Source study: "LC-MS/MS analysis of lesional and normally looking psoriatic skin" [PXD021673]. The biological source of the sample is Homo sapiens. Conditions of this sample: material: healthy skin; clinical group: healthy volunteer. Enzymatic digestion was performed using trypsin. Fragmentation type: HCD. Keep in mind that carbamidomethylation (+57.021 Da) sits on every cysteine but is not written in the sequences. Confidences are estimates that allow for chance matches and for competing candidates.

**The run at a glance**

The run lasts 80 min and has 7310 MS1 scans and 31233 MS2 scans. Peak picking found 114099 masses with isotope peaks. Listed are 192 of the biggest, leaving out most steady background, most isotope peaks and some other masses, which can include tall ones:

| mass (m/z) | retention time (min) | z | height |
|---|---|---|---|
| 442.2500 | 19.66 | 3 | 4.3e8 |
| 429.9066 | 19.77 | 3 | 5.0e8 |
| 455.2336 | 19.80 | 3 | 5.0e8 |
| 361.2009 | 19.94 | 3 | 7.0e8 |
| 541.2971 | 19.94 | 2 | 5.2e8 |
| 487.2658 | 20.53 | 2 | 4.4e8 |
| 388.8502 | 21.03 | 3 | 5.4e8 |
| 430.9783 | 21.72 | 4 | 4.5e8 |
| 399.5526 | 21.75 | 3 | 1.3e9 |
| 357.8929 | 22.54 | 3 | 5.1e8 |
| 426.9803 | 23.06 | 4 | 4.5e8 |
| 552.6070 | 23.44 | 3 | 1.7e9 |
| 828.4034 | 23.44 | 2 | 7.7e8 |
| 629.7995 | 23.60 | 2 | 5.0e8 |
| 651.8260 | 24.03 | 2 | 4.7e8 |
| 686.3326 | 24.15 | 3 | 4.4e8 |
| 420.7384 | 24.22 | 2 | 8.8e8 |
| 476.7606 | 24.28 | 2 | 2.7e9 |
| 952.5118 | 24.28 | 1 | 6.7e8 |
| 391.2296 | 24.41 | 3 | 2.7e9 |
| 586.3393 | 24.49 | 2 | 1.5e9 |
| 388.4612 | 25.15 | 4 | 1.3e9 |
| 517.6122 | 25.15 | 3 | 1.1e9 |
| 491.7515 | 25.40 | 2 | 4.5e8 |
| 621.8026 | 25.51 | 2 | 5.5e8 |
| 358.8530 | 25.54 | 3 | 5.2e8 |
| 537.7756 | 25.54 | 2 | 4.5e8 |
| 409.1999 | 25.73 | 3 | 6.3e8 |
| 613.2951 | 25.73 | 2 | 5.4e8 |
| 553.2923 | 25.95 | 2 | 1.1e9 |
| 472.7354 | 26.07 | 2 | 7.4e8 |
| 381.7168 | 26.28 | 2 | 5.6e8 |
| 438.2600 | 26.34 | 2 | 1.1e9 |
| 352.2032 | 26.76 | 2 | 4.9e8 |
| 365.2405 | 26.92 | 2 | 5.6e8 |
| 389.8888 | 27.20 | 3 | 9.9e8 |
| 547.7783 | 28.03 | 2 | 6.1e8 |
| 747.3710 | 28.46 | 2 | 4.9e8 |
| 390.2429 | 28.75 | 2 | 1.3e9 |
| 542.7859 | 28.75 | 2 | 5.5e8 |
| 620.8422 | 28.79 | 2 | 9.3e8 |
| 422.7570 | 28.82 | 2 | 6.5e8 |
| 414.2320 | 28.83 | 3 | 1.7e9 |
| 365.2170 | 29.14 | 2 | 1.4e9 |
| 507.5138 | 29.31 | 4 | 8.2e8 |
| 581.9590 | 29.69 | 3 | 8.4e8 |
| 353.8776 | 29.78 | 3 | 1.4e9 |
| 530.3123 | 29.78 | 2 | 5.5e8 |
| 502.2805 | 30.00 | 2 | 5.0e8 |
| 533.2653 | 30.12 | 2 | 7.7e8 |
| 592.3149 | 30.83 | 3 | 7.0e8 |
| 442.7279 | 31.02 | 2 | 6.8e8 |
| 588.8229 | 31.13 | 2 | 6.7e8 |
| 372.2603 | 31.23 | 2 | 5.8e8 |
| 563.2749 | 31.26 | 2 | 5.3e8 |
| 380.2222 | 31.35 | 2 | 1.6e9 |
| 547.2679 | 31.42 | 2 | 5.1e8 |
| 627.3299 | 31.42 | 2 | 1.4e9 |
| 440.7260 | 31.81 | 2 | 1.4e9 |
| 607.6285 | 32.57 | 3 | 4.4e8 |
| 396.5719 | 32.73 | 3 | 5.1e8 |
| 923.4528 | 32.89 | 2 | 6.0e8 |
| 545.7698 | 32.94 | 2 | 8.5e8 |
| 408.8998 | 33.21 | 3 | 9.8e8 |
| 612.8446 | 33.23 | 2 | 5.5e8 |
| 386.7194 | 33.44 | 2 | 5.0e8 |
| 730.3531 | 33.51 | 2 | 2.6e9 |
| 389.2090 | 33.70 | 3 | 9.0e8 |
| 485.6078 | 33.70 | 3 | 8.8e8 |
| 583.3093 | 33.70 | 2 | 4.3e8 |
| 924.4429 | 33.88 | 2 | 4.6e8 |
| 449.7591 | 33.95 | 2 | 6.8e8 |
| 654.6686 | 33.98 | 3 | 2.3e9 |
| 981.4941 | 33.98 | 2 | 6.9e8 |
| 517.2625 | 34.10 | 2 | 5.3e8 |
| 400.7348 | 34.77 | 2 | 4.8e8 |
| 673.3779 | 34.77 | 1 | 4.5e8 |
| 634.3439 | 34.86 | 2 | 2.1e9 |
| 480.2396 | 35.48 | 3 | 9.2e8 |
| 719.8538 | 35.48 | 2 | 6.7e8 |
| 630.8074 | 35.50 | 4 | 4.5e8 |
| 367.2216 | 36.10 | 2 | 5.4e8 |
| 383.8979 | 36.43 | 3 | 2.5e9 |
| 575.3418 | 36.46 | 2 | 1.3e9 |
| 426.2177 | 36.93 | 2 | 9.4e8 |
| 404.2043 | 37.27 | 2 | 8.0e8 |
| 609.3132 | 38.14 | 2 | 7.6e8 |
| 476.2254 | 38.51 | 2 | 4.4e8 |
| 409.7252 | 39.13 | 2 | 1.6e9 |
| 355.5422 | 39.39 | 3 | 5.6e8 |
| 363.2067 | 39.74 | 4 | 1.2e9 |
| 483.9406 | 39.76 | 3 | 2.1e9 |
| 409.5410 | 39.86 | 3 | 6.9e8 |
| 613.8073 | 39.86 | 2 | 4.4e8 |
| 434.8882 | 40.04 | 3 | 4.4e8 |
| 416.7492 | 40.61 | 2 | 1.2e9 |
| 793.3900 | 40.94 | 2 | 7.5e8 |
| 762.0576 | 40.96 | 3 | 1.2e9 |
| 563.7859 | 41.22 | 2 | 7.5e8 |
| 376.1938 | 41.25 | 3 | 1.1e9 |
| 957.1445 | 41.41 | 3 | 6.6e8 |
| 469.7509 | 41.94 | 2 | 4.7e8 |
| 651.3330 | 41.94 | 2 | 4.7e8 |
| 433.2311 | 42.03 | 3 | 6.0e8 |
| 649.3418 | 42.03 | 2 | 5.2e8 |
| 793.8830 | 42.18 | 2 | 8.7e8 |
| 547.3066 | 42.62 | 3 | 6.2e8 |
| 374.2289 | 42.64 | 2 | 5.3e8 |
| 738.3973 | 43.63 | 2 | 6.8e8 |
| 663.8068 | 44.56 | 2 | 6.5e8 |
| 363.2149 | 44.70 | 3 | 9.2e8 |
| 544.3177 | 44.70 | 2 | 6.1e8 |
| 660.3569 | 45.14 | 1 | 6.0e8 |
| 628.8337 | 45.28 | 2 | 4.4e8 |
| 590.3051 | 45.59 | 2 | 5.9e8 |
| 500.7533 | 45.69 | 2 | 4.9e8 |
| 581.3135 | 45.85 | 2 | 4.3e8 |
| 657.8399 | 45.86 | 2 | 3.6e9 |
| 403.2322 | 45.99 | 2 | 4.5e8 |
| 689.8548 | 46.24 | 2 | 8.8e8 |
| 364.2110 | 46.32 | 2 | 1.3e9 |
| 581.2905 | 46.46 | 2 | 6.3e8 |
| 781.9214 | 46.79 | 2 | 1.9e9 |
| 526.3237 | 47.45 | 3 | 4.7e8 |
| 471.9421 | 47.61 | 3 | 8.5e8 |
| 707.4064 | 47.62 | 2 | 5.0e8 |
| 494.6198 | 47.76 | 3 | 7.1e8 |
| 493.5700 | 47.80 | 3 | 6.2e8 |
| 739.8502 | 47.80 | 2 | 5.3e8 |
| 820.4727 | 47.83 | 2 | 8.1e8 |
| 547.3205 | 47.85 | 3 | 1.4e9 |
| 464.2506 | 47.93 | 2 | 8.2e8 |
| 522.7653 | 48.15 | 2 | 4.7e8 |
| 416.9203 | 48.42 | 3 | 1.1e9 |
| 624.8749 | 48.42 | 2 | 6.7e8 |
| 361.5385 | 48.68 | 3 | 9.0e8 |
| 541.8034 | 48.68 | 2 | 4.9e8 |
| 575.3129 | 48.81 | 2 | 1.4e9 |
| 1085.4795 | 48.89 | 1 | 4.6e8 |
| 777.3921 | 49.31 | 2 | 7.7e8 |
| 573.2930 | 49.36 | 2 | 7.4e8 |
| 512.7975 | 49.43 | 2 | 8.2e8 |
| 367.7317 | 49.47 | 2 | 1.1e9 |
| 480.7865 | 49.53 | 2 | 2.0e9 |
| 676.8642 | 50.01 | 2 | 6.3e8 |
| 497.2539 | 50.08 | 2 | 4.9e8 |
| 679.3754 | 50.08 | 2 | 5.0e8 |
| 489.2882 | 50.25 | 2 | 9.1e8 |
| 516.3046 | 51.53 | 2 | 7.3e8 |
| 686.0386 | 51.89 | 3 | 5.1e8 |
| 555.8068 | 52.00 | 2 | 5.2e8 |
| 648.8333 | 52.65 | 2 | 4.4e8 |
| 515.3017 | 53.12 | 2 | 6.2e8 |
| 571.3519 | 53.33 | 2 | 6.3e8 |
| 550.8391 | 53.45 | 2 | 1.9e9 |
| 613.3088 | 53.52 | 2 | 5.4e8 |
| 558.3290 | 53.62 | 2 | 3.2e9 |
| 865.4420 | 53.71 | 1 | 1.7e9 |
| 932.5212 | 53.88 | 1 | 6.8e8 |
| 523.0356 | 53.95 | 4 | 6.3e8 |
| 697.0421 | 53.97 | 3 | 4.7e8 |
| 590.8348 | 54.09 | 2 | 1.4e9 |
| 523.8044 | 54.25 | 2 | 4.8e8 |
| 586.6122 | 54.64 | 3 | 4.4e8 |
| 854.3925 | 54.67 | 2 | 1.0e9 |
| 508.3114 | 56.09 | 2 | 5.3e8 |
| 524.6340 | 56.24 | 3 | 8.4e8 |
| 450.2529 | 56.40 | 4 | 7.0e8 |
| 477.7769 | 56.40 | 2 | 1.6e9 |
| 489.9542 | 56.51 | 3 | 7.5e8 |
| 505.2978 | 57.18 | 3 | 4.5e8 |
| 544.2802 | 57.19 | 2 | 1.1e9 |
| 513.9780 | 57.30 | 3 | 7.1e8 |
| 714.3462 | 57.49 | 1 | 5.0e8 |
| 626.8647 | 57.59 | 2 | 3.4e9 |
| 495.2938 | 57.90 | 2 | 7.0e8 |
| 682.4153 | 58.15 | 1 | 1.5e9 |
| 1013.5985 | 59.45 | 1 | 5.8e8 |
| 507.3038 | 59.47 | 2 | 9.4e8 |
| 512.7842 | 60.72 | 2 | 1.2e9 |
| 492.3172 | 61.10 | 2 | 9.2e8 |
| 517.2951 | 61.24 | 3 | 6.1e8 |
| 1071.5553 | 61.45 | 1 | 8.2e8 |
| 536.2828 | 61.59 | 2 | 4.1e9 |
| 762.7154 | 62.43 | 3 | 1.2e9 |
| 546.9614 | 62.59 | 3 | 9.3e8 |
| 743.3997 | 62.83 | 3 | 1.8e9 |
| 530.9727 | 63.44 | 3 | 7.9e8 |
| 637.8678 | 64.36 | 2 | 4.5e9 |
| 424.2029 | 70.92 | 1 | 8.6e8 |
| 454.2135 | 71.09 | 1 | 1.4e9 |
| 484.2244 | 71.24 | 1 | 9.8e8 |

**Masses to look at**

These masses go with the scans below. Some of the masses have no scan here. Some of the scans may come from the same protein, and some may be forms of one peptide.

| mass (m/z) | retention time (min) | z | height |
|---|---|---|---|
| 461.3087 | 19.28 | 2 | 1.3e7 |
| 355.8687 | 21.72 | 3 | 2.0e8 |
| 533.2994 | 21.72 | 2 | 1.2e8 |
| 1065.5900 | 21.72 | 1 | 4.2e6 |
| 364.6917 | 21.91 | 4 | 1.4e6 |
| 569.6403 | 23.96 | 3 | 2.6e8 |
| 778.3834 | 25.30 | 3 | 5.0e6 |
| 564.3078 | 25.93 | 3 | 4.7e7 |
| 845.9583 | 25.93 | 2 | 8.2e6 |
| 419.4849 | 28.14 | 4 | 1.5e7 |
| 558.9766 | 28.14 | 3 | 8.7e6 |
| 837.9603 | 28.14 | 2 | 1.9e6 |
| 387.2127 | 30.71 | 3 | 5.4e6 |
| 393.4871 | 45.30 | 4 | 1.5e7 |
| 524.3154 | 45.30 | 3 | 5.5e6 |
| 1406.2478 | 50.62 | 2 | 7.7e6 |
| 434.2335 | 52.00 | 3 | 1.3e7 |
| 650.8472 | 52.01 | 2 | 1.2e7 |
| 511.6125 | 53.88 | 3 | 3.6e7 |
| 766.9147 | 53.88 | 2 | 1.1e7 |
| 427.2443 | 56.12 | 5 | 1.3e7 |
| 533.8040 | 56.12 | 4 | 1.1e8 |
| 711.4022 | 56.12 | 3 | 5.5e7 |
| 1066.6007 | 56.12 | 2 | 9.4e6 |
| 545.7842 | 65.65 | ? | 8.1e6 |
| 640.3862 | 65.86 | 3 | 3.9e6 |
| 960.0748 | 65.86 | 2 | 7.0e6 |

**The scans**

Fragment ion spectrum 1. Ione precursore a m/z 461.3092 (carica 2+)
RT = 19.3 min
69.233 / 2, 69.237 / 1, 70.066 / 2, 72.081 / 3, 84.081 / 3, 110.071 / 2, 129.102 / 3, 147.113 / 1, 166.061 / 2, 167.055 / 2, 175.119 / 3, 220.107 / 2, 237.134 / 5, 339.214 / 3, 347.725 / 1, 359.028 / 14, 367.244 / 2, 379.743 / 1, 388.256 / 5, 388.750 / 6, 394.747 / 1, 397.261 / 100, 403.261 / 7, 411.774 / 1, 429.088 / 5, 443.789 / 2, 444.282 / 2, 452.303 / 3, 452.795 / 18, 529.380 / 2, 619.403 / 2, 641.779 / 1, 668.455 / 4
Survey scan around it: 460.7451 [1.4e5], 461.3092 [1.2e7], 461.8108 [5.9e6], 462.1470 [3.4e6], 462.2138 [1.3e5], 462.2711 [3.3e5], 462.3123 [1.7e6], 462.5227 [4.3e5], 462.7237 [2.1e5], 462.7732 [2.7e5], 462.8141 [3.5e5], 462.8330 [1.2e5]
Identified fragments: 72.081: V immonium, 84.081: K-NH3 immonium, 110.071: H immonium, 129.102: y1-H2O, 147.113: y1, 237.134: b2, 379.743: b6-NH3^2+, 388.256: b6^2+, 403.261: y6-NH3^2+, 411.774: y6^2+, 452.303: parent-H2O^2+, 452.795: parent-NH3^2+, 529.380: y4, 619.403: b5, 668.455: y5-NH3
Leading candidate: VHRLLRK (confidence 0.99)

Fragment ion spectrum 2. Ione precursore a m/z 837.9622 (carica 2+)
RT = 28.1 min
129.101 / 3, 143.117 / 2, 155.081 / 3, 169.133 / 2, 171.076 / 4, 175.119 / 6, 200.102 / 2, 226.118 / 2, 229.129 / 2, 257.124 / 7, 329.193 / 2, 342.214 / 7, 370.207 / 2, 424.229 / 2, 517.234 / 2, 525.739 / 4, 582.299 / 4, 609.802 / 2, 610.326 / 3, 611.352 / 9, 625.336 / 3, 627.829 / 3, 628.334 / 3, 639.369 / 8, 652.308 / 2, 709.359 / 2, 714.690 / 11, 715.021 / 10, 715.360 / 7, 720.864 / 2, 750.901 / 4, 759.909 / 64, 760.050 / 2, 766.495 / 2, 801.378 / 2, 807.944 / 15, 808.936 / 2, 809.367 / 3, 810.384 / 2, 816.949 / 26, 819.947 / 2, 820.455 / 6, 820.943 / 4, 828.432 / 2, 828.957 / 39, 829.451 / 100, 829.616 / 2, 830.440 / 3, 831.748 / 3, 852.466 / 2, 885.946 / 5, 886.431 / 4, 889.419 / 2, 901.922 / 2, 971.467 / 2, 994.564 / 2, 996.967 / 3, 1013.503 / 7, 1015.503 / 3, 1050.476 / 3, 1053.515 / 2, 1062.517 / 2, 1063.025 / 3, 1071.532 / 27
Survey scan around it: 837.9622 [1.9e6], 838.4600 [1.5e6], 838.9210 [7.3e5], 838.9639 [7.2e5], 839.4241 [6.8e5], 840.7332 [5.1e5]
Identified fragments: 143.117: a2, 175.119: y1, 200.102: int AGA, 226.118: int GAP, 229.129: y2-NH3, 610.326: b6, 611.352: y13^2+, 625.336: y7, 750.901: b17^2+, 828.957: parent-H2O^2+, 829.451: parent-NH3^2+, 852.466: y10
Leading candidate: GLPGERGRVGAPGPAGAR (confidence 0.90)

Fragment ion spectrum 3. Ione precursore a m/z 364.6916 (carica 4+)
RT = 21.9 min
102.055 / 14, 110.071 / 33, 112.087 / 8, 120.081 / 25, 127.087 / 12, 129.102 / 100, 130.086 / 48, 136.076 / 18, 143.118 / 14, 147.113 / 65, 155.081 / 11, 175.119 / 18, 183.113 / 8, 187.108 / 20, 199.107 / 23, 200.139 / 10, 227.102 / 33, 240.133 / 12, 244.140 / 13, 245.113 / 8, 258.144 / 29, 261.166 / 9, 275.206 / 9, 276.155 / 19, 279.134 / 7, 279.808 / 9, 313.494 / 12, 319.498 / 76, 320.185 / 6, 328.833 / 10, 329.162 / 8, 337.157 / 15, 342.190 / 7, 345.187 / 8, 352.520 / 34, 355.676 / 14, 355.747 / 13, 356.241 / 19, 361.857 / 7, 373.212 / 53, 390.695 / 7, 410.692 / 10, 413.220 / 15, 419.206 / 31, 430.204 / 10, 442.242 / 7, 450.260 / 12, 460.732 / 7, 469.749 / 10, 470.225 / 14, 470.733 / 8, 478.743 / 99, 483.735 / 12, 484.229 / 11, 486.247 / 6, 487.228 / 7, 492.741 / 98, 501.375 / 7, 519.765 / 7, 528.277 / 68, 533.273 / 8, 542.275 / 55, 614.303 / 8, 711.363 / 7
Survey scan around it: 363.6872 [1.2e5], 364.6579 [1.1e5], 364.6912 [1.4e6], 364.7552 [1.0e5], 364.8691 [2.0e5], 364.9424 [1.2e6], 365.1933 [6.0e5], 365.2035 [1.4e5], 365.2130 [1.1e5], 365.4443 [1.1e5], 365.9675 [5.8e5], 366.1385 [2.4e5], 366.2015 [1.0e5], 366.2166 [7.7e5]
Identified fragments: 102.055: E immonium, 110.071: H immonium, 112.087: R-NH3 immonium, 120.081: F immonium, 129.102: y1-H2O, 130.086: y1-NH3, 147.113: y1, 187.108: y3^2+, 199.107: int PE-CO, 227.102: int PE, 244.140: b2, 258.144: y2-H2O, 276.155: y2, 279.808: b8^3+, 328.833: b9^3+, 345.187: a3, 361.857: b10^3+, 373.212: y3, 390.695: b7^2+, 410.692: b8-NH3^2+, 419.206: b8^2+, 430.204: b4, 483.735: b9-H2O^2+, 484.229: b9-NH3^2+, 487.228: b5, 492.741: b9^2+, 533.273: b10-H2O^2+, 542.275: b10^2+
Leading candidate: RSEGGHRGFVPEK (confidence 0.99)

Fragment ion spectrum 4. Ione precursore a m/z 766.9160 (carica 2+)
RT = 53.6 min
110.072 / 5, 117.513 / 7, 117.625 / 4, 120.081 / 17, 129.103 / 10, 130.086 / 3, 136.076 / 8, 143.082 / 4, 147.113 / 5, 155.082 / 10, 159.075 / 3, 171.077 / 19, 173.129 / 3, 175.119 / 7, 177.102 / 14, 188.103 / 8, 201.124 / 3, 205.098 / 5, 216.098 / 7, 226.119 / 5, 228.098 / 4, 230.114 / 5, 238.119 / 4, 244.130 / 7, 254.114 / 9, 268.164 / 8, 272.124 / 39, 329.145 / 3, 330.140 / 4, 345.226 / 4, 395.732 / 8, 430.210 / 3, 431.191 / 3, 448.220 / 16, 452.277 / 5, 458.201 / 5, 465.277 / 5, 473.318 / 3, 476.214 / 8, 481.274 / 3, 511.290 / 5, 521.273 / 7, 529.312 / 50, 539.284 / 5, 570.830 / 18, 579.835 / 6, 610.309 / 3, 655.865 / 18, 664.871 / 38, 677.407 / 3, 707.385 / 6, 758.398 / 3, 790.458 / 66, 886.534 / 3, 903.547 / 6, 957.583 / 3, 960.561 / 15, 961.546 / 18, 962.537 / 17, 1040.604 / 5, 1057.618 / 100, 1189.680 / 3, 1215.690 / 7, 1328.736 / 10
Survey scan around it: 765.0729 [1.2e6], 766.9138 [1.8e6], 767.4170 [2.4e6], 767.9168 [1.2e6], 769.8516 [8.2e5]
Identified fragments: 120.081: F immonium, 143.082: int P[Oxidation]G-CO, 155.082: int PG, 159.075: int GT, 171.077: int P[Oxidation]G, 175.119: y1, 177.102: a2, 205.098: b2, 254.114: int P[Oxidation]GT-H2O, 268.164: int PGL, 272.124: int P[Oxidation]GT, 345.226: y3, 395.732: y7^2+, 448.220: a5, 452.277: y8^2+, 458.201: b5-H2O, 473.318: y4, 476.214: b5, 529.312: y10^2+, 539.284: int P[Oxidation]GTPGL, 570.830: y11-H2O^2+, 579.835: y11^2+, 655.865: y13-H2O^2+, 664.871: y13^2+, 677.407: y6, 758.398: parent-NH3^2+, 790.458: y7, 903.547: y8, 960.561: y9, 1040.604: y10-NH3, 1057.618: y10, 1215.690: y12, 1328.736: y13
Leading candidate: GFP[Oxidation]GTPGLP[Oxidation]GFKGIR (confidence 0.90)

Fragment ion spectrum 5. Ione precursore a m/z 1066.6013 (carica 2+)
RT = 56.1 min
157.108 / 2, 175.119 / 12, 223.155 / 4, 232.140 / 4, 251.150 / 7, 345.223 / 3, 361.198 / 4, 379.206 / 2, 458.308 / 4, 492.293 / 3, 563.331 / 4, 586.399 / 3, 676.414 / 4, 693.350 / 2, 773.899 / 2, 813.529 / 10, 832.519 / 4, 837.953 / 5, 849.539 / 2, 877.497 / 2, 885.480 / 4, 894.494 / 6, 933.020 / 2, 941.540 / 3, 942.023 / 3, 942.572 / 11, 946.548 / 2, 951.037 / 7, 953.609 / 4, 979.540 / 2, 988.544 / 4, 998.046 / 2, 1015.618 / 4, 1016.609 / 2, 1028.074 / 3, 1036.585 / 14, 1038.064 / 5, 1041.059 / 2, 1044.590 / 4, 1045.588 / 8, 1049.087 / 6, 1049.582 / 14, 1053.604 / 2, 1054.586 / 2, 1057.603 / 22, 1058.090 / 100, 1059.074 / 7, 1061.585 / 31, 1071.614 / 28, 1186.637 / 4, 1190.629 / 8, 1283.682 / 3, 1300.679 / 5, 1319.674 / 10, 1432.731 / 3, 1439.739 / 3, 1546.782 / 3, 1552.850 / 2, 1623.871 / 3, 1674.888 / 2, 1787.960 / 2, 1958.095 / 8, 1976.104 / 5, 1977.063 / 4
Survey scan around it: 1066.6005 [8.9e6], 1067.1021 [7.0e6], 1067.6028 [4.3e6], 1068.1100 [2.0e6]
Identified fragments: 157.108: y1-H2O, 175.119: y1, 223.155: a2, 232.140: y2, 251.150: b2, 345.223: y3, 361.198: b3-H2O, 379.206: b3, 458.308: y4, 492.293: b4, 563.331: b5, 586.399: y5, 676.414: b6, 773.899: b13^2+, 813.529: y7, 832.519: b7, 837.953: b14^2+, 877.497: y15^2+, 885.480: b15-H2O^2+, 894.494: b15^2+, 933.020: y16-NH3^2+, 941.540: y16^2+, 942.023: b16-H2O^2+, 942.572: y8, 946.548: b8, 951.037: b16^2+, 979.540: b17^2+, 1053.604: y9-H2O, 1054.586: y9-NH3, 1057.603: parent-H2O^2+, 1058.090: parent-NH3^2+, 1061.585: b9, 1071.614: y9, 1186.637: y10, 1190.629: b10, 1283.682: y11-NH3, 1300.679: y11, 1319.674: b11, 1432.731: b12, 1439.739: y12-NH3, 1546.782: b13, 1552.850: y13-NH3, 1623.871: y14-NH3, 1674.888: b14, 1787.960: b15, 1958.095: b17
Leading candidate: HLQLAIRNDEELNKLLGR (confidence 0.99)

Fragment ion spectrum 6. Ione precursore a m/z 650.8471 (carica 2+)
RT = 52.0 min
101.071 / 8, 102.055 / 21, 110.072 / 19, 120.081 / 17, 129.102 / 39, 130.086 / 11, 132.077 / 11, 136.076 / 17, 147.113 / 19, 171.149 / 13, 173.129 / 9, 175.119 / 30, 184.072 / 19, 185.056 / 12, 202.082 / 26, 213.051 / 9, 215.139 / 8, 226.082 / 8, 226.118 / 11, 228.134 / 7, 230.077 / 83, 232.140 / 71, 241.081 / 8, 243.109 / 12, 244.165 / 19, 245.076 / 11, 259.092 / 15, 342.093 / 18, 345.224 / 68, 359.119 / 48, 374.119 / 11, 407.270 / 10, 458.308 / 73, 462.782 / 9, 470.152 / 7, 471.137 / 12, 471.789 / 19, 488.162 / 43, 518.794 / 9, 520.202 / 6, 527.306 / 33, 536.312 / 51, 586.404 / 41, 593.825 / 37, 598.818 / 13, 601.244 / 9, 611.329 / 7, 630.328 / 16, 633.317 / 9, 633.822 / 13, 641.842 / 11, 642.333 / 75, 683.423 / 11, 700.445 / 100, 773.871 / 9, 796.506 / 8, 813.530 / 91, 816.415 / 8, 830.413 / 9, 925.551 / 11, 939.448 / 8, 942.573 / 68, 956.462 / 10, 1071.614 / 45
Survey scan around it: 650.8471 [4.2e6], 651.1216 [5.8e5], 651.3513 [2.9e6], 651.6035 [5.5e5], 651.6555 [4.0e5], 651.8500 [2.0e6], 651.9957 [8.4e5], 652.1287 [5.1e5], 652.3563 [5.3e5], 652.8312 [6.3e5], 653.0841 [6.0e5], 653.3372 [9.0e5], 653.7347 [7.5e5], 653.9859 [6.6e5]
Compared with scan 5, the neutral mass is about 831.51 Da lighter. The peaks in common include that scan's y1, y2, y3, y4, y5, y7, y8 and y9. Moved by the same mass: that scan's b9 to 230.077 (b2 here), b10 to 359.119 (b3 here), b11 to 488.162 (b4 here), b15 to 956.462 (b8 here).
Identified fragments: 102.055: E immonium, 175.119: y1, 202.082: a2, 213.051: b2-NH3, 228.134: int LN, 230.077: b2, 232.140: y2, 241.081: int EE-H2O, 245.076: int DE, 259.092: int EE, 342.093: b3-NH3, 345.224: y3, 359.119: b3, 374.119: int DEE, 407.270: y7^2+, 458.308: y4, 462.782: y8-H2O^2+, 470.152: b4-H2O, 471.137: b4-NH3, 471.789: y8^2+, 488.162: b4, 527.306: y9-H2O^2+, 536.312: y9^2+, 586.404: y5, 593.825: y10^2+, 601.244: b5, 641.842: parent-H2O^2+, 642.333: parent-NH3^2+, 683.423: y6-NH3, 700.445: y6, 796.506: y7-NH3, 813.530: y7, 925.551: y8-NH3, 939.448: b8-NH3, 942.573: y8, 956.462: b8, 1071.614: y9
Leading candidate: NDEELNKLLGR (confidence 0.99)

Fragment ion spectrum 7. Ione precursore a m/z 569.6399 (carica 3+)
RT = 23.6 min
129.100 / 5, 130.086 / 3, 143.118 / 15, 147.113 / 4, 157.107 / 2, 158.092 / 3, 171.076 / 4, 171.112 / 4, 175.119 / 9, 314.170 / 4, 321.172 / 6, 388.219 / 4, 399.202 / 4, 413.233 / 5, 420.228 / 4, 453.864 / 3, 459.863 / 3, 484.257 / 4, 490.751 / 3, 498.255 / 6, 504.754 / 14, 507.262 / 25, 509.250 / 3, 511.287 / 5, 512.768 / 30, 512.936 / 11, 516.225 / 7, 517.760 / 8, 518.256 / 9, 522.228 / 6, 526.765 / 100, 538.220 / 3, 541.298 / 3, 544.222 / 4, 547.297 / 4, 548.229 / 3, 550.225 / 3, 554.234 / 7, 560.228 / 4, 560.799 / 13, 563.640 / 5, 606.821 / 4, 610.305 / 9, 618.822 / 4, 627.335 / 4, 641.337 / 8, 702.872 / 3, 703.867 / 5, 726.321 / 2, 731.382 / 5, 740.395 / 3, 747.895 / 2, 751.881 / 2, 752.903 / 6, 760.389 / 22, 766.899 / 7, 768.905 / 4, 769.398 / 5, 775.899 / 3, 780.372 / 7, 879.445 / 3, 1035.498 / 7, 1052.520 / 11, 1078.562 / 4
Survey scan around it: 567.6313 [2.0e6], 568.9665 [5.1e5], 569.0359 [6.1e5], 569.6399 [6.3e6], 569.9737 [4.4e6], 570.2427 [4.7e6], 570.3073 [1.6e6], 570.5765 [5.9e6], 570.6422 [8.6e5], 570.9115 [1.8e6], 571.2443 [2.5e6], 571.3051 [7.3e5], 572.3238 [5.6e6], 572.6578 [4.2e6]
Identified fragments: 143.118: a2, 157.107: y1-H2O, 158.092: y1-NH3, 171.112: b2, 175.119: y1, 321.172: y7^2+, 420.228: b8^2+, 512.936: y16^3+, 541.298: y12^2+, 563.640: parent-H2O^3+, 618.822: b13^2+, 641.337: y7, 702.872: b15^2+, 703.867: y15-NH3^2+, 731.382: b16^2+, 760.389: y16-NH3^2+, 766.899: b17^2+, 768.905: y16^2+, 769.398: y9
Leading candidate: GLP[Oxidation]GERGRVGAP[Oxidation]GPAGAR (confidence 0.65)

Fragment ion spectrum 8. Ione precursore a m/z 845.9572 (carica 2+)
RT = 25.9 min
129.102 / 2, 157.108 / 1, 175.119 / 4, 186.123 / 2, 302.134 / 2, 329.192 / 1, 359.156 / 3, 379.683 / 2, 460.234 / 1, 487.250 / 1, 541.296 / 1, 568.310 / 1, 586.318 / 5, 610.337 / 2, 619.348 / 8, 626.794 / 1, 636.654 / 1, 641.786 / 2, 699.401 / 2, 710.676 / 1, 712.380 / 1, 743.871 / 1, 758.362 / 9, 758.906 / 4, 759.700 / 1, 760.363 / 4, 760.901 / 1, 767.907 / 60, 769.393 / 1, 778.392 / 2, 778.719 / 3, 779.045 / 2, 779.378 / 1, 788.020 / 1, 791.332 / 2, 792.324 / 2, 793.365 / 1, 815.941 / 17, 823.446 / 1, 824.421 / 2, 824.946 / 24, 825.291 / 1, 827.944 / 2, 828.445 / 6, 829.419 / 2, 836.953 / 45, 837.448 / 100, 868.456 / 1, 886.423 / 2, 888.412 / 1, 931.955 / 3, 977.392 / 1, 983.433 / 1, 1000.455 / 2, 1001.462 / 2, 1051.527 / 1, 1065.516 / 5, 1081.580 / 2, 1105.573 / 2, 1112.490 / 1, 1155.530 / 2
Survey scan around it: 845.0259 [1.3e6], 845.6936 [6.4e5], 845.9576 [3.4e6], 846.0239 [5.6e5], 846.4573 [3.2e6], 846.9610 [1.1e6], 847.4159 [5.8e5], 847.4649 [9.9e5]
Identified fragments: 157.108: y1-H2O, 175.119: y1, 541.296: y12^2+, 610.337: b6, 619.348: y13^2+, 712.380: y8, 758.906: b17^2+, 760.901: y16^2+, 769.393: y9, 823.446: b8, 836.953: parent-H2O^2+, 837.448: parent-NH3^2+, 868.456: y10, 1081.580: y12
Leading candidate: GLPGERGRVGAP[Oxidation]GPAGAR (confidence 0.30)

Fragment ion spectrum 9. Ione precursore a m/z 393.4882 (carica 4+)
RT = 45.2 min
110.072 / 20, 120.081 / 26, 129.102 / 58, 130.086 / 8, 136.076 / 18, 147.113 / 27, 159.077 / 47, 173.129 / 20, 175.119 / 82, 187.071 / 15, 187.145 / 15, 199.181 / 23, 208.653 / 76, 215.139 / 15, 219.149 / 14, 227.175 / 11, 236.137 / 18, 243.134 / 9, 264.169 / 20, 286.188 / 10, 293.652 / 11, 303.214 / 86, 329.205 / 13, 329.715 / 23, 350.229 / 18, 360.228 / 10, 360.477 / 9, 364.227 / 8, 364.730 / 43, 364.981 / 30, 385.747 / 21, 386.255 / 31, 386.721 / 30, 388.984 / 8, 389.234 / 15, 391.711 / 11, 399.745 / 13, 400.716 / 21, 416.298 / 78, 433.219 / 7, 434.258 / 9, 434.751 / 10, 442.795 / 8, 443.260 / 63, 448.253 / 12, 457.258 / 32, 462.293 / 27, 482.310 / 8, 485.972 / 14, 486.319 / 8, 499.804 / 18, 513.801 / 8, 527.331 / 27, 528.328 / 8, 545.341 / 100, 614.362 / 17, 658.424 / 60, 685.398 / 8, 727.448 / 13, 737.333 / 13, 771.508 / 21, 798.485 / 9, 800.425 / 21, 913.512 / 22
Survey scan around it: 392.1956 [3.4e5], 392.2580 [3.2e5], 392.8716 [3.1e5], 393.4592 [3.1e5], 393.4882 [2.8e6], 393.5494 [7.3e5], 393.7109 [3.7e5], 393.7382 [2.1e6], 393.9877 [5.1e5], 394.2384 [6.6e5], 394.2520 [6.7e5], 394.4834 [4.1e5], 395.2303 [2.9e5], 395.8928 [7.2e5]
Identified fragments: 120.081: F immonium, 129.102: y1-H2O, 130.086: y1-NH3, 147.113: y1, 388.984: parent-H2O^4+, 389.234: parent-NH3^4+, 434.258: b8-H2O^2+, 434.751: b8-NH3^2+, 443.260: b8^2+, 614.362: b5, 685.398: b6
Leading candidate: KLPFQAVTAQLAGVK (confidence 0.90)

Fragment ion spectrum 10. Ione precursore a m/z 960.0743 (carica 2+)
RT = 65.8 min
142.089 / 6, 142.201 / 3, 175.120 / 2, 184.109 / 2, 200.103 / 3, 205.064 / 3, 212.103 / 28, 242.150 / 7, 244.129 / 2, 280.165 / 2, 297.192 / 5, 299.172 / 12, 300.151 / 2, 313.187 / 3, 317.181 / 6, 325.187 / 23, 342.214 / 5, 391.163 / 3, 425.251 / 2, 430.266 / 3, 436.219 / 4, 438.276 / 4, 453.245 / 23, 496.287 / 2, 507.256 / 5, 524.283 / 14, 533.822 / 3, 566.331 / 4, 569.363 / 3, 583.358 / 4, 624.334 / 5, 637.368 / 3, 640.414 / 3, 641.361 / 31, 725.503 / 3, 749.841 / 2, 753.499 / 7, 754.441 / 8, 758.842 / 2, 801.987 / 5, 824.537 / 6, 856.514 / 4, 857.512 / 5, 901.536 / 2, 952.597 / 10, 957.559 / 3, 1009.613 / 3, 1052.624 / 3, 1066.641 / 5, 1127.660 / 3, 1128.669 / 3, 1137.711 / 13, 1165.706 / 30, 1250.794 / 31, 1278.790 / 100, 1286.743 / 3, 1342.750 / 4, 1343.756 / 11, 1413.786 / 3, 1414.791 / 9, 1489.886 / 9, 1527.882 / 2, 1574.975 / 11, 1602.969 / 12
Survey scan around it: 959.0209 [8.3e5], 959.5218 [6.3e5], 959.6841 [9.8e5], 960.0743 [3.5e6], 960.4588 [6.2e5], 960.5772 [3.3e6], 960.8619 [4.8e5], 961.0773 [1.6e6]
Identified fragments: 184.109: int PN-CO, 200.103: int AQ, 212.103: int PN, 242.150: int IQ, 299.172: y3-H2O, 313.187: int IAQ, 317.181: y3, 325.187: int LPN, 430.266: y4, 453.245: int PNIQ, 524.283: int PNIQA, 533.822: b11^2+, 583.358: b12^2+, 624.334: y6-NH3, 640.414: b6, 641.361: y6, 725.503: a7, 753.499: b7, 754.441: y7, 801.987: b16^2+, 824.537: b8, 857.512: b17-NH3^2+, 901.536: b18^2+, 952.597: b9, 1009.613: b10, 1066.641: b11, 1137.711: a12, 1165.706: b12, 1250.794: a13, 1278.790: b13, 1489.886: b15, 1574.975: a16, 1602.969: b16
Leading candidate: LLGRVTIAQGGVLPNIQAV (confidence 0.99)

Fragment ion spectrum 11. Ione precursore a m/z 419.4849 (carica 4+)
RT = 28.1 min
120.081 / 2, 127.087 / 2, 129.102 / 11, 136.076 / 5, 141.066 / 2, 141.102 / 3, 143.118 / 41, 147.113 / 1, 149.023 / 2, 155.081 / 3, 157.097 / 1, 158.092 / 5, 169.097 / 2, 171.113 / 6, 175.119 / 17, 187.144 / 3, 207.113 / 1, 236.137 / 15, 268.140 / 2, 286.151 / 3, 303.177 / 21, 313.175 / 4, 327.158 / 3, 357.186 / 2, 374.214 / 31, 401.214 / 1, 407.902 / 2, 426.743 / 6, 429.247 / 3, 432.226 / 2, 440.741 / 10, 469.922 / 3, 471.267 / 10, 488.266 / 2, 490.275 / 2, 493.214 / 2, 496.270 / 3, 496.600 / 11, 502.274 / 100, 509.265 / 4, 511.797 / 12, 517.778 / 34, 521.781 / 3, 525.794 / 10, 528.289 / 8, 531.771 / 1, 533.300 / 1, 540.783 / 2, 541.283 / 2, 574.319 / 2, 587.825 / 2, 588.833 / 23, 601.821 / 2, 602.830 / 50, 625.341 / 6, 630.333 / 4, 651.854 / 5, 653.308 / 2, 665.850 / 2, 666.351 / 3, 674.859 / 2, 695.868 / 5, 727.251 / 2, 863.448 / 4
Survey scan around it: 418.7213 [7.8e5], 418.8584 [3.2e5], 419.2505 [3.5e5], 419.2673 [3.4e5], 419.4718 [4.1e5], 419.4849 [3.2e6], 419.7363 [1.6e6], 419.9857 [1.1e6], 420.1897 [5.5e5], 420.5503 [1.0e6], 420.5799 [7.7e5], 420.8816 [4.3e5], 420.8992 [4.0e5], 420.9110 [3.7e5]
Identified fragments: 127.087: int PG-CO, 129.102: int VG-CO, 141.102: int AP-CO, 143.118: a2, 155.081: int PG, 157.097: int VG, 158.092: y1-NH3, 169.097: int AP, 171.113: b2, 175.119: y1, 236.137: y5^2+, 286.151: y3-NH3, 303.177: y3, 313.175: y7^2+, 357.186: y4-NH3, 374.214: y4, 407.902: y13^3+, 469.922: y15^3+, 471.267: y5, 490.275: b10^2+, 496.270: y11-NH3^2+, 502.274: y16^3+, 525.794: b11^2+, 528.289: y6, 533.300: y12^2+, 574.319: b12^2+, 602.830: b13^2+, 625.341: y7, 695.868: y15-NH3^2+
Leading candidate: GLPGERGRVGAPGPAGAR (confidence 0.98)

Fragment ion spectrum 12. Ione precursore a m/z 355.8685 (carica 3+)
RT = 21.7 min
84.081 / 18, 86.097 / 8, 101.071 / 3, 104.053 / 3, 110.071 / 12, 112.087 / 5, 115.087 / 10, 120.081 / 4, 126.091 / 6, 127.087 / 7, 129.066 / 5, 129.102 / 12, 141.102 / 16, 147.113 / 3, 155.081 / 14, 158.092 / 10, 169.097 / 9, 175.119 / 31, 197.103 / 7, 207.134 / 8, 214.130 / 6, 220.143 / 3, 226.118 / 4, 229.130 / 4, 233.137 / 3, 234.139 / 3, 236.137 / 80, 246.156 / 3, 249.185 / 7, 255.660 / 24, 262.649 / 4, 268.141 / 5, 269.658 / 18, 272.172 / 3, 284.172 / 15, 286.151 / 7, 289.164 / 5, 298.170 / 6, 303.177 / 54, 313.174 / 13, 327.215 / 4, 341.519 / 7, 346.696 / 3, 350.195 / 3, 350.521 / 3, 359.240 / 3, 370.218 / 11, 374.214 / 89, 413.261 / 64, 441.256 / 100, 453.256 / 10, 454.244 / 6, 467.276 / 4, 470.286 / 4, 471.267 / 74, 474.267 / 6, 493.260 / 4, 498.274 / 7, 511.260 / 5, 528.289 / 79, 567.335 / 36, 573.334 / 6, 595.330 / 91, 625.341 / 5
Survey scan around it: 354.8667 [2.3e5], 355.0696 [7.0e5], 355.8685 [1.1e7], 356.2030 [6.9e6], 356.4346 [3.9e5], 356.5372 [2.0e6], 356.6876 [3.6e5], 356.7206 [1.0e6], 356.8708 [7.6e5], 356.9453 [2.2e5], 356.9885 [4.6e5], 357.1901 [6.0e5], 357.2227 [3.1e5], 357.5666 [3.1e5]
Relative to scan 11, the neutral mass is about 609.33 Da lighter. The peaks in common include that scan's y1, y3, y4, y5, y5^2+, y6, y7 and y7^2+. Shifted by that mass, divided by the ion's charge: that scan's b12^2+ to 269.658 (b6^2+ here), b13^2+ to 298.170 (b7^2+ here).
Identified fragments: 101.071: int GA-CO, 112.087: R-NH3 immonium, 127.087: int PG-CO, 129.066: int GA, 141.102: int AP-CO, 155.081: int PG, 158.092: y1-NH3, 169.097: int AP, 175.119: y1, 197.103: b2-NH3, 214.130: b2, 226.118: int GAP, 229.130: y2-NH3, 236.137: y5^2+, 246.156: y2, 269.658: b6^2+, 286.151: y3-NH3, 289.164: b7-H2O^2+, 298.170: b7^2+, 303.177: y3, 313.174: y7^2+, 346.696: b8^2+, 350.195: parent-NH3^3+, 370.218: b4, 374.214: y4, 413.261: a5, 441.256: b5, 454.244: y5-NH3, 471.267: y5, 511.260: y6-NH3, 528.289: y6, 567.335: a7, 595.330: b7, 625.341: y7
Leading candidate: GRVGAPGPAGAR (confidence 0.99)

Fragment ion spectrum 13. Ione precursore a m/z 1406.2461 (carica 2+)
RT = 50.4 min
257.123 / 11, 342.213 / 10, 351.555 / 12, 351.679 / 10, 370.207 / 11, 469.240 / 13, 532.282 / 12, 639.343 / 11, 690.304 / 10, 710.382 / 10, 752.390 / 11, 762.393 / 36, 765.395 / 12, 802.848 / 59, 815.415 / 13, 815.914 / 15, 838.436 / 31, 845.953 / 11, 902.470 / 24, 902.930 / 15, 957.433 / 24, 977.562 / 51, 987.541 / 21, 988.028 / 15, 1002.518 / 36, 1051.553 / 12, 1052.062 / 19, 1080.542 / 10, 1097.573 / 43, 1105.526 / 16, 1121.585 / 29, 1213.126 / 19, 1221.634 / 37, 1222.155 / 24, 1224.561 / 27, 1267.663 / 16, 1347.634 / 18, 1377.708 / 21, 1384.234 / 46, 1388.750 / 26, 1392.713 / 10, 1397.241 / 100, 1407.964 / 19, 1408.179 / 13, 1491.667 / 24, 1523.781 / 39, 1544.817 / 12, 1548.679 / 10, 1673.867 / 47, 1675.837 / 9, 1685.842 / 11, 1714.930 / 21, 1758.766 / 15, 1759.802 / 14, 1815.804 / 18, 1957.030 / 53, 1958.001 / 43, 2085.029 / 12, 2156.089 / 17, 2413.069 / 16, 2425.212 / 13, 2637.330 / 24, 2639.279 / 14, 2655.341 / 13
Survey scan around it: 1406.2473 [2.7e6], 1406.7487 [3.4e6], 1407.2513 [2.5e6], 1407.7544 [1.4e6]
Identified fragments: 257.123: b4, 342.213: a5, 370.207: b5, 469.240: int P[Oxidation]GVAGA, 532.282: y6, 639.343: b8, 710.382: b9, 752.390: y17-NH3^2+, 838.436: b11, 845.953: y19^2+, 987.541: y22^2+, 1051.553: y24^2+, 1052.062: y24^2+ isotope, 1080.542: y13-NH3, 1097.573: y13, 1121.585: b14, 1213.126: y28-NH3^2+, 1221.634: y28^2+, 1267.663: y15, 1397.241: parent-H2O^2+, 1544.817: b18, 1673.867: y19-NH3, 1714.930: b20, 1957.030: y22-NH3, 2156.089: y25-NH3, 2425.212: y28-NH3, 2637.330: b32
Leading candidate: GAAGLP[Oxidation]GVAGAP[Oxidation]GLP[Oxidation]GPRGIP[Oxidation]GPVGAAGATGAR (confidence 0.35)

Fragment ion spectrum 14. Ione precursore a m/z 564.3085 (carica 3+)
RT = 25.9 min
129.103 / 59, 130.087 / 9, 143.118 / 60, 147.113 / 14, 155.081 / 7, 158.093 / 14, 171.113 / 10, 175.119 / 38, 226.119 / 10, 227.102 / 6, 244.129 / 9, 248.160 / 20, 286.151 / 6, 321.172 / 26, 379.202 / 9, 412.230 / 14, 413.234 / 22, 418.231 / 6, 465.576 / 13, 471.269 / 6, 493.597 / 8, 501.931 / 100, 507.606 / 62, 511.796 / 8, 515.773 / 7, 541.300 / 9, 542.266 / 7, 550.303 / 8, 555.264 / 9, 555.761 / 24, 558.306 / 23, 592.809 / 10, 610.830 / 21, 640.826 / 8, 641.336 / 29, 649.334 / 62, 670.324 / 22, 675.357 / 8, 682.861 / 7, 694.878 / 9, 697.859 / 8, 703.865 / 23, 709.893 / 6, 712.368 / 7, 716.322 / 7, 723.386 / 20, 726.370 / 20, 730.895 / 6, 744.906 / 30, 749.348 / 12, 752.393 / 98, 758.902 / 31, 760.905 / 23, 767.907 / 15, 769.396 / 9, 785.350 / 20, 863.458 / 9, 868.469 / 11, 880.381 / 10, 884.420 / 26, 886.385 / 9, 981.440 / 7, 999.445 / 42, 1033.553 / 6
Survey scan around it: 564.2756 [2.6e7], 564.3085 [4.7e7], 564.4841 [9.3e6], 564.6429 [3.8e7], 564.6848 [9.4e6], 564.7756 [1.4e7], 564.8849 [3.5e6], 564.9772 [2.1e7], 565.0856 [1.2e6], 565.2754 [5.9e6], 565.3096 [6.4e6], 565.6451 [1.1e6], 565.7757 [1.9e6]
Compared with scan 11, the neutral mass is about 15.99 Da heavier. Recurring here: scan 11's b2, y1 and y5. Moved by the same mass, divided by the ion's charge: scan 11's b13^2+ to 610.830, y7 to 641.336, y7^2+ to 321.172, y12^2+ to 541.300, y16^3+ to 507.606.
Identified fragments: 143.118: a2, 155.081: int PG, 158.093: y1-NH3, 171.113: b2, 175.119: y1, 226.119: int GPA, 286.151: y3-NH3, 321.172: y7^2+, 412.230: b8^2+, 471.269: y5, 507.606: y16^3+, 541.300: y12^2+, 558.306: parent-H2O^3+, 610.830: b13^2+, 641.336: y7, 649.334: b7-H2O, 675.357: y14-NH3^2+, 694.878: b15^2+, 703.865: y15-NH3^2+, 712.368: y8, 723.386: b16^2+, 752.393: y16-NH3^2+, 758.902: b17^2+, 760.905: y16^2+, 769.396: y9, 868.469: y10, 1033.553: b11-NH3
Leading candidate: GLPGERGRVGAP[Oxidation]GPAGAR (confidence 0.75)

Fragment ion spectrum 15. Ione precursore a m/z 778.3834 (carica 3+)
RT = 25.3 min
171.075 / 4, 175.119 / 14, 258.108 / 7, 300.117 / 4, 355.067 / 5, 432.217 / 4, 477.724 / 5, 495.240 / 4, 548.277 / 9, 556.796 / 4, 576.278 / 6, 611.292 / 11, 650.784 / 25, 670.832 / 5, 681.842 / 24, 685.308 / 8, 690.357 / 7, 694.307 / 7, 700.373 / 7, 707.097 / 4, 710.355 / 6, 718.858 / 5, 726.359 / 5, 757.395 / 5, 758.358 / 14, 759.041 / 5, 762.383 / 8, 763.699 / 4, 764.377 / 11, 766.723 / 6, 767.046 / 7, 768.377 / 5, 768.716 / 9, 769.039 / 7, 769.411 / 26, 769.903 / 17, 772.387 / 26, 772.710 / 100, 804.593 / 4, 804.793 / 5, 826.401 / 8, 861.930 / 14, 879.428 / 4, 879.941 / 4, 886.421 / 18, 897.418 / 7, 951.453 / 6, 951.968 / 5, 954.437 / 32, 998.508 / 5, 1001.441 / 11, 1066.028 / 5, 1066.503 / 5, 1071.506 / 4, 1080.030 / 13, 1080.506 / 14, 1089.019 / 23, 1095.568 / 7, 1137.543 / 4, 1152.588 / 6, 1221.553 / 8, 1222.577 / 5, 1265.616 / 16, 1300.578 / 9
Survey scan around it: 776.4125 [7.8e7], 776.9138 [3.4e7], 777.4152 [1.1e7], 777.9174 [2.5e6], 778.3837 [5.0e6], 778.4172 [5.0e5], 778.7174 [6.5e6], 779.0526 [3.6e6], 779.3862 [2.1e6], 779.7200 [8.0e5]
Identified fragments: 171.075: int P[Oxidation]G, 175.119: y1, 258.108: int GEA, 432.217: y4, 477.724: b11^2+, 548.277: y11-NH3^2+, 556.796: y11^2+, 576.278: y6, 611.292: b6, 681.842: y14-NH3^2+, 690.357: y14^2+, 710.355: y15-NH3^2+, 718.858: y15^2+, 772.387: parent-H2O^3+, 772.710: parent-NH3^3+, 826.401: y18^2+, 861.930: y19^2+, 879.428: b19^2+, 897.418: b10, 951.453: b21^2+, 954.437: b11, 998.508: y10-NH3, 1071.506: b24-NH3^2+, 1080.030: b24^2+, 1080.506: y24-NH3^2+, 1089.019: y24^2+, 1095.568: y11-NH3, 1152.588: y12-NH3, 1221.553: b14, 1265.616: y13-NH3, 1300.578: b15-H2O
Leading candidate: RGPNGEAGSAGPP[Oxidation]GPP[Oxidation]GLRGSP[Oxidation]GSR (confidence 0.40)

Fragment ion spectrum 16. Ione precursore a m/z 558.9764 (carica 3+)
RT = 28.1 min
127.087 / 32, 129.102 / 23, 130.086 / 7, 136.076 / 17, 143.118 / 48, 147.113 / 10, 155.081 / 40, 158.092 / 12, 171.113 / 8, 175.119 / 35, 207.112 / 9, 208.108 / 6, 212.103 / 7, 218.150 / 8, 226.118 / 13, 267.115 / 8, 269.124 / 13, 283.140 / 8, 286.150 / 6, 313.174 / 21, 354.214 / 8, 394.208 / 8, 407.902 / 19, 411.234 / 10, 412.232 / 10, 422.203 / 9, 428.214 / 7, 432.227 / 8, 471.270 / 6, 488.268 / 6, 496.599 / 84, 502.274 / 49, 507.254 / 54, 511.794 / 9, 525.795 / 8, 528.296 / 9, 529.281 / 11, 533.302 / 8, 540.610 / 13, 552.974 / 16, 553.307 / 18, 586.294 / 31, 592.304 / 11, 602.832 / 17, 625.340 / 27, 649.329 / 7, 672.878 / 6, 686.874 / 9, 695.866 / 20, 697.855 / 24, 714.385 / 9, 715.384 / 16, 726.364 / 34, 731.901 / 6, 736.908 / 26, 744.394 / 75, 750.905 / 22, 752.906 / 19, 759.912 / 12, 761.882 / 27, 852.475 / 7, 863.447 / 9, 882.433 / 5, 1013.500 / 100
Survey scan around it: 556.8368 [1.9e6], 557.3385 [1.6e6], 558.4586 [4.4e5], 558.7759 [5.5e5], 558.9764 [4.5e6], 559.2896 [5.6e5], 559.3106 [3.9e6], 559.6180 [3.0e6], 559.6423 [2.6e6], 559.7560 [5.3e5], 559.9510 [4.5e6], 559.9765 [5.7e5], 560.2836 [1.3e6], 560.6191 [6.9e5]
The same neutral mass as scan 2, at another charge and at about the same time. Shared peaks include that scan's b17^2+, y1, y7 and y10.
Identified fragments: 143.118: a2, 158.092: y1-NH3, 171.113: b2, 175.119: y1, 226.118: int GAP, 283.140: int GAPG, 286.150: y3-NH3, 313.174: y7^2+, 412.232: b8^2+, 471.270: y5, 502.274: y16^3+, 525.795: b11^2+, 528.296: y6, 533.302: y12^2+, 552.974: parent-H2O^3+, 553.307: parent-NH3^3+, 602.832: b13^2+, 625.340: y7, 649.329: b7-H2O, 686.874: b15^2+, 695.866: y15-NH3^2+, 715.384: b16^2+, 744.394: y16-NH3^2+, 750.905: b17^2+, 752.906: y16^2+, 852.475: y10
Leading candidate: GLPGERGRVGAPGPAGAR (confidence 0.99)

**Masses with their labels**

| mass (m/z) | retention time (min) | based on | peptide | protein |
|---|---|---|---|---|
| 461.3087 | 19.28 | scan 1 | VHRLLRK | H2AC6 (or a close relative) |
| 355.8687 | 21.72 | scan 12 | GRVGAPGPAGAR | COL1A2 |
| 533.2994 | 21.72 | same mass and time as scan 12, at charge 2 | GRVGAPGPAGAR | COL1A2 |
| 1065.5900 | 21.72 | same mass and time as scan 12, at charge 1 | GRVGAPGPAGAR | COL1A2 |
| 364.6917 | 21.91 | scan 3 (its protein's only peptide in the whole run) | RSEGGHRGFVPEK | THRAP3 (rests on one peptide) |
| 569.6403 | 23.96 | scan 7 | GLP[Oxidation]GERGRVGAP[Oxidation]GPAGAR (uncertain) | COL1A2, if the peptide is right |
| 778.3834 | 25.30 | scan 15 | RGPNGEAGSAGPP[Oxidation]GPP[Oxidation]GLRGSP[Oxidation]GSR (only a guess) | COL1A2, if the peptide is right |
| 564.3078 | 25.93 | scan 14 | GLPGERGRVGAP[Oxidation]GPAGAR (uncertain) | COL1A2, if the peptide is right |
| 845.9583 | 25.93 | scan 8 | GLPGERGRVGAP[Oxidation]GPAGAR (only a guess) | COL1A2, if the peptide is right |
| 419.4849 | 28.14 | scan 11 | GLPGERGRVGAPGPAGAR | COL1A2 |
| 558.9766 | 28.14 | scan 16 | GLPGERGRVGAPGPAGAR | COL1A2 |
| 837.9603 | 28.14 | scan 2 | GLPGERGRVGAPGPAGAR | COL1A2 |
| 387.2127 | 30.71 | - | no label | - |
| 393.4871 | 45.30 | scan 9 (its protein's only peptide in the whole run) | KLPFQAVTAQLAGVK | TDRD7 (rests on one peptide) |
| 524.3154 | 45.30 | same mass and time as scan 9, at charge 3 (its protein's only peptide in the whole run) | KLPFQAVTAQLAGVK | TDRD7 (rests on one peptide) |
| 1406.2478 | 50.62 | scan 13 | GAAGLP[Oxidation]GVAGAP[Oxidation]GLP[Oxidation]GPRGIP[Oxidation]GPVGAAGATGAR (only a guess) | COL1A2, if the peptide is right |
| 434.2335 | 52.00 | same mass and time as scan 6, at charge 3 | NDEELNKLLGR | H2AC6 (or a close relative) |
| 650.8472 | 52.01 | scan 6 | NDEELNKLLGR | H2AC6 (or a close relative) |
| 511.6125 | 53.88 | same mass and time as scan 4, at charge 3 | GFP[Oxidation]GTPGLP[Oxidation]GFKGIR | COL1A2 |
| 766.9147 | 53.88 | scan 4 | GFP[Oxidation]GTPGLP[Oxidation]GFKGIR | COL1A2 |
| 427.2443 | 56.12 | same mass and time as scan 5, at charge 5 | HLQLAIRNDEELNKLLGR | H2AC6 (or a close relative) |
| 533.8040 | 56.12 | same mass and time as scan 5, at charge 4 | HLQLAIRNDEELNKLLGR | H2AC6 (or a close relative) |
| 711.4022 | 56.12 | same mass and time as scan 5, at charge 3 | HLQLAIRNDEELNKLLGR | H2AC6 (or a close relative) |
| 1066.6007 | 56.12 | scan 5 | HLQLAIRNDEELNKLLGR | H2AC6 (or a close relative) |
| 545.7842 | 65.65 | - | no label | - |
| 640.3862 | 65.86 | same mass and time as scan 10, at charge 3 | LLGRVTIAQGGVLPNIQAV | H2AC6 (or a close relative) |
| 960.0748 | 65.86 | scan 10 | LLGRVTIAQGGVLPNIQAV | H2AC6 (or a close relative) |

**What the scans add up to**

- Scans 1, 5, 6 and 10: 4 peptides of Histone H2A type 1-C (H2AC6, Q93077). These scans cover residues 31-37 and 83-115 of its 130 residues. Each could also come from a close relative.
- Scans 2, 4, 11, 12 and 16: 3 peptides of Collagen alpha-2(I) chain (COL1A2, P08123). These scans cover residues 166-180 and 217-234 of its 1366 residues. Scans 7, 8, 13, 14 and 15 may belong here too.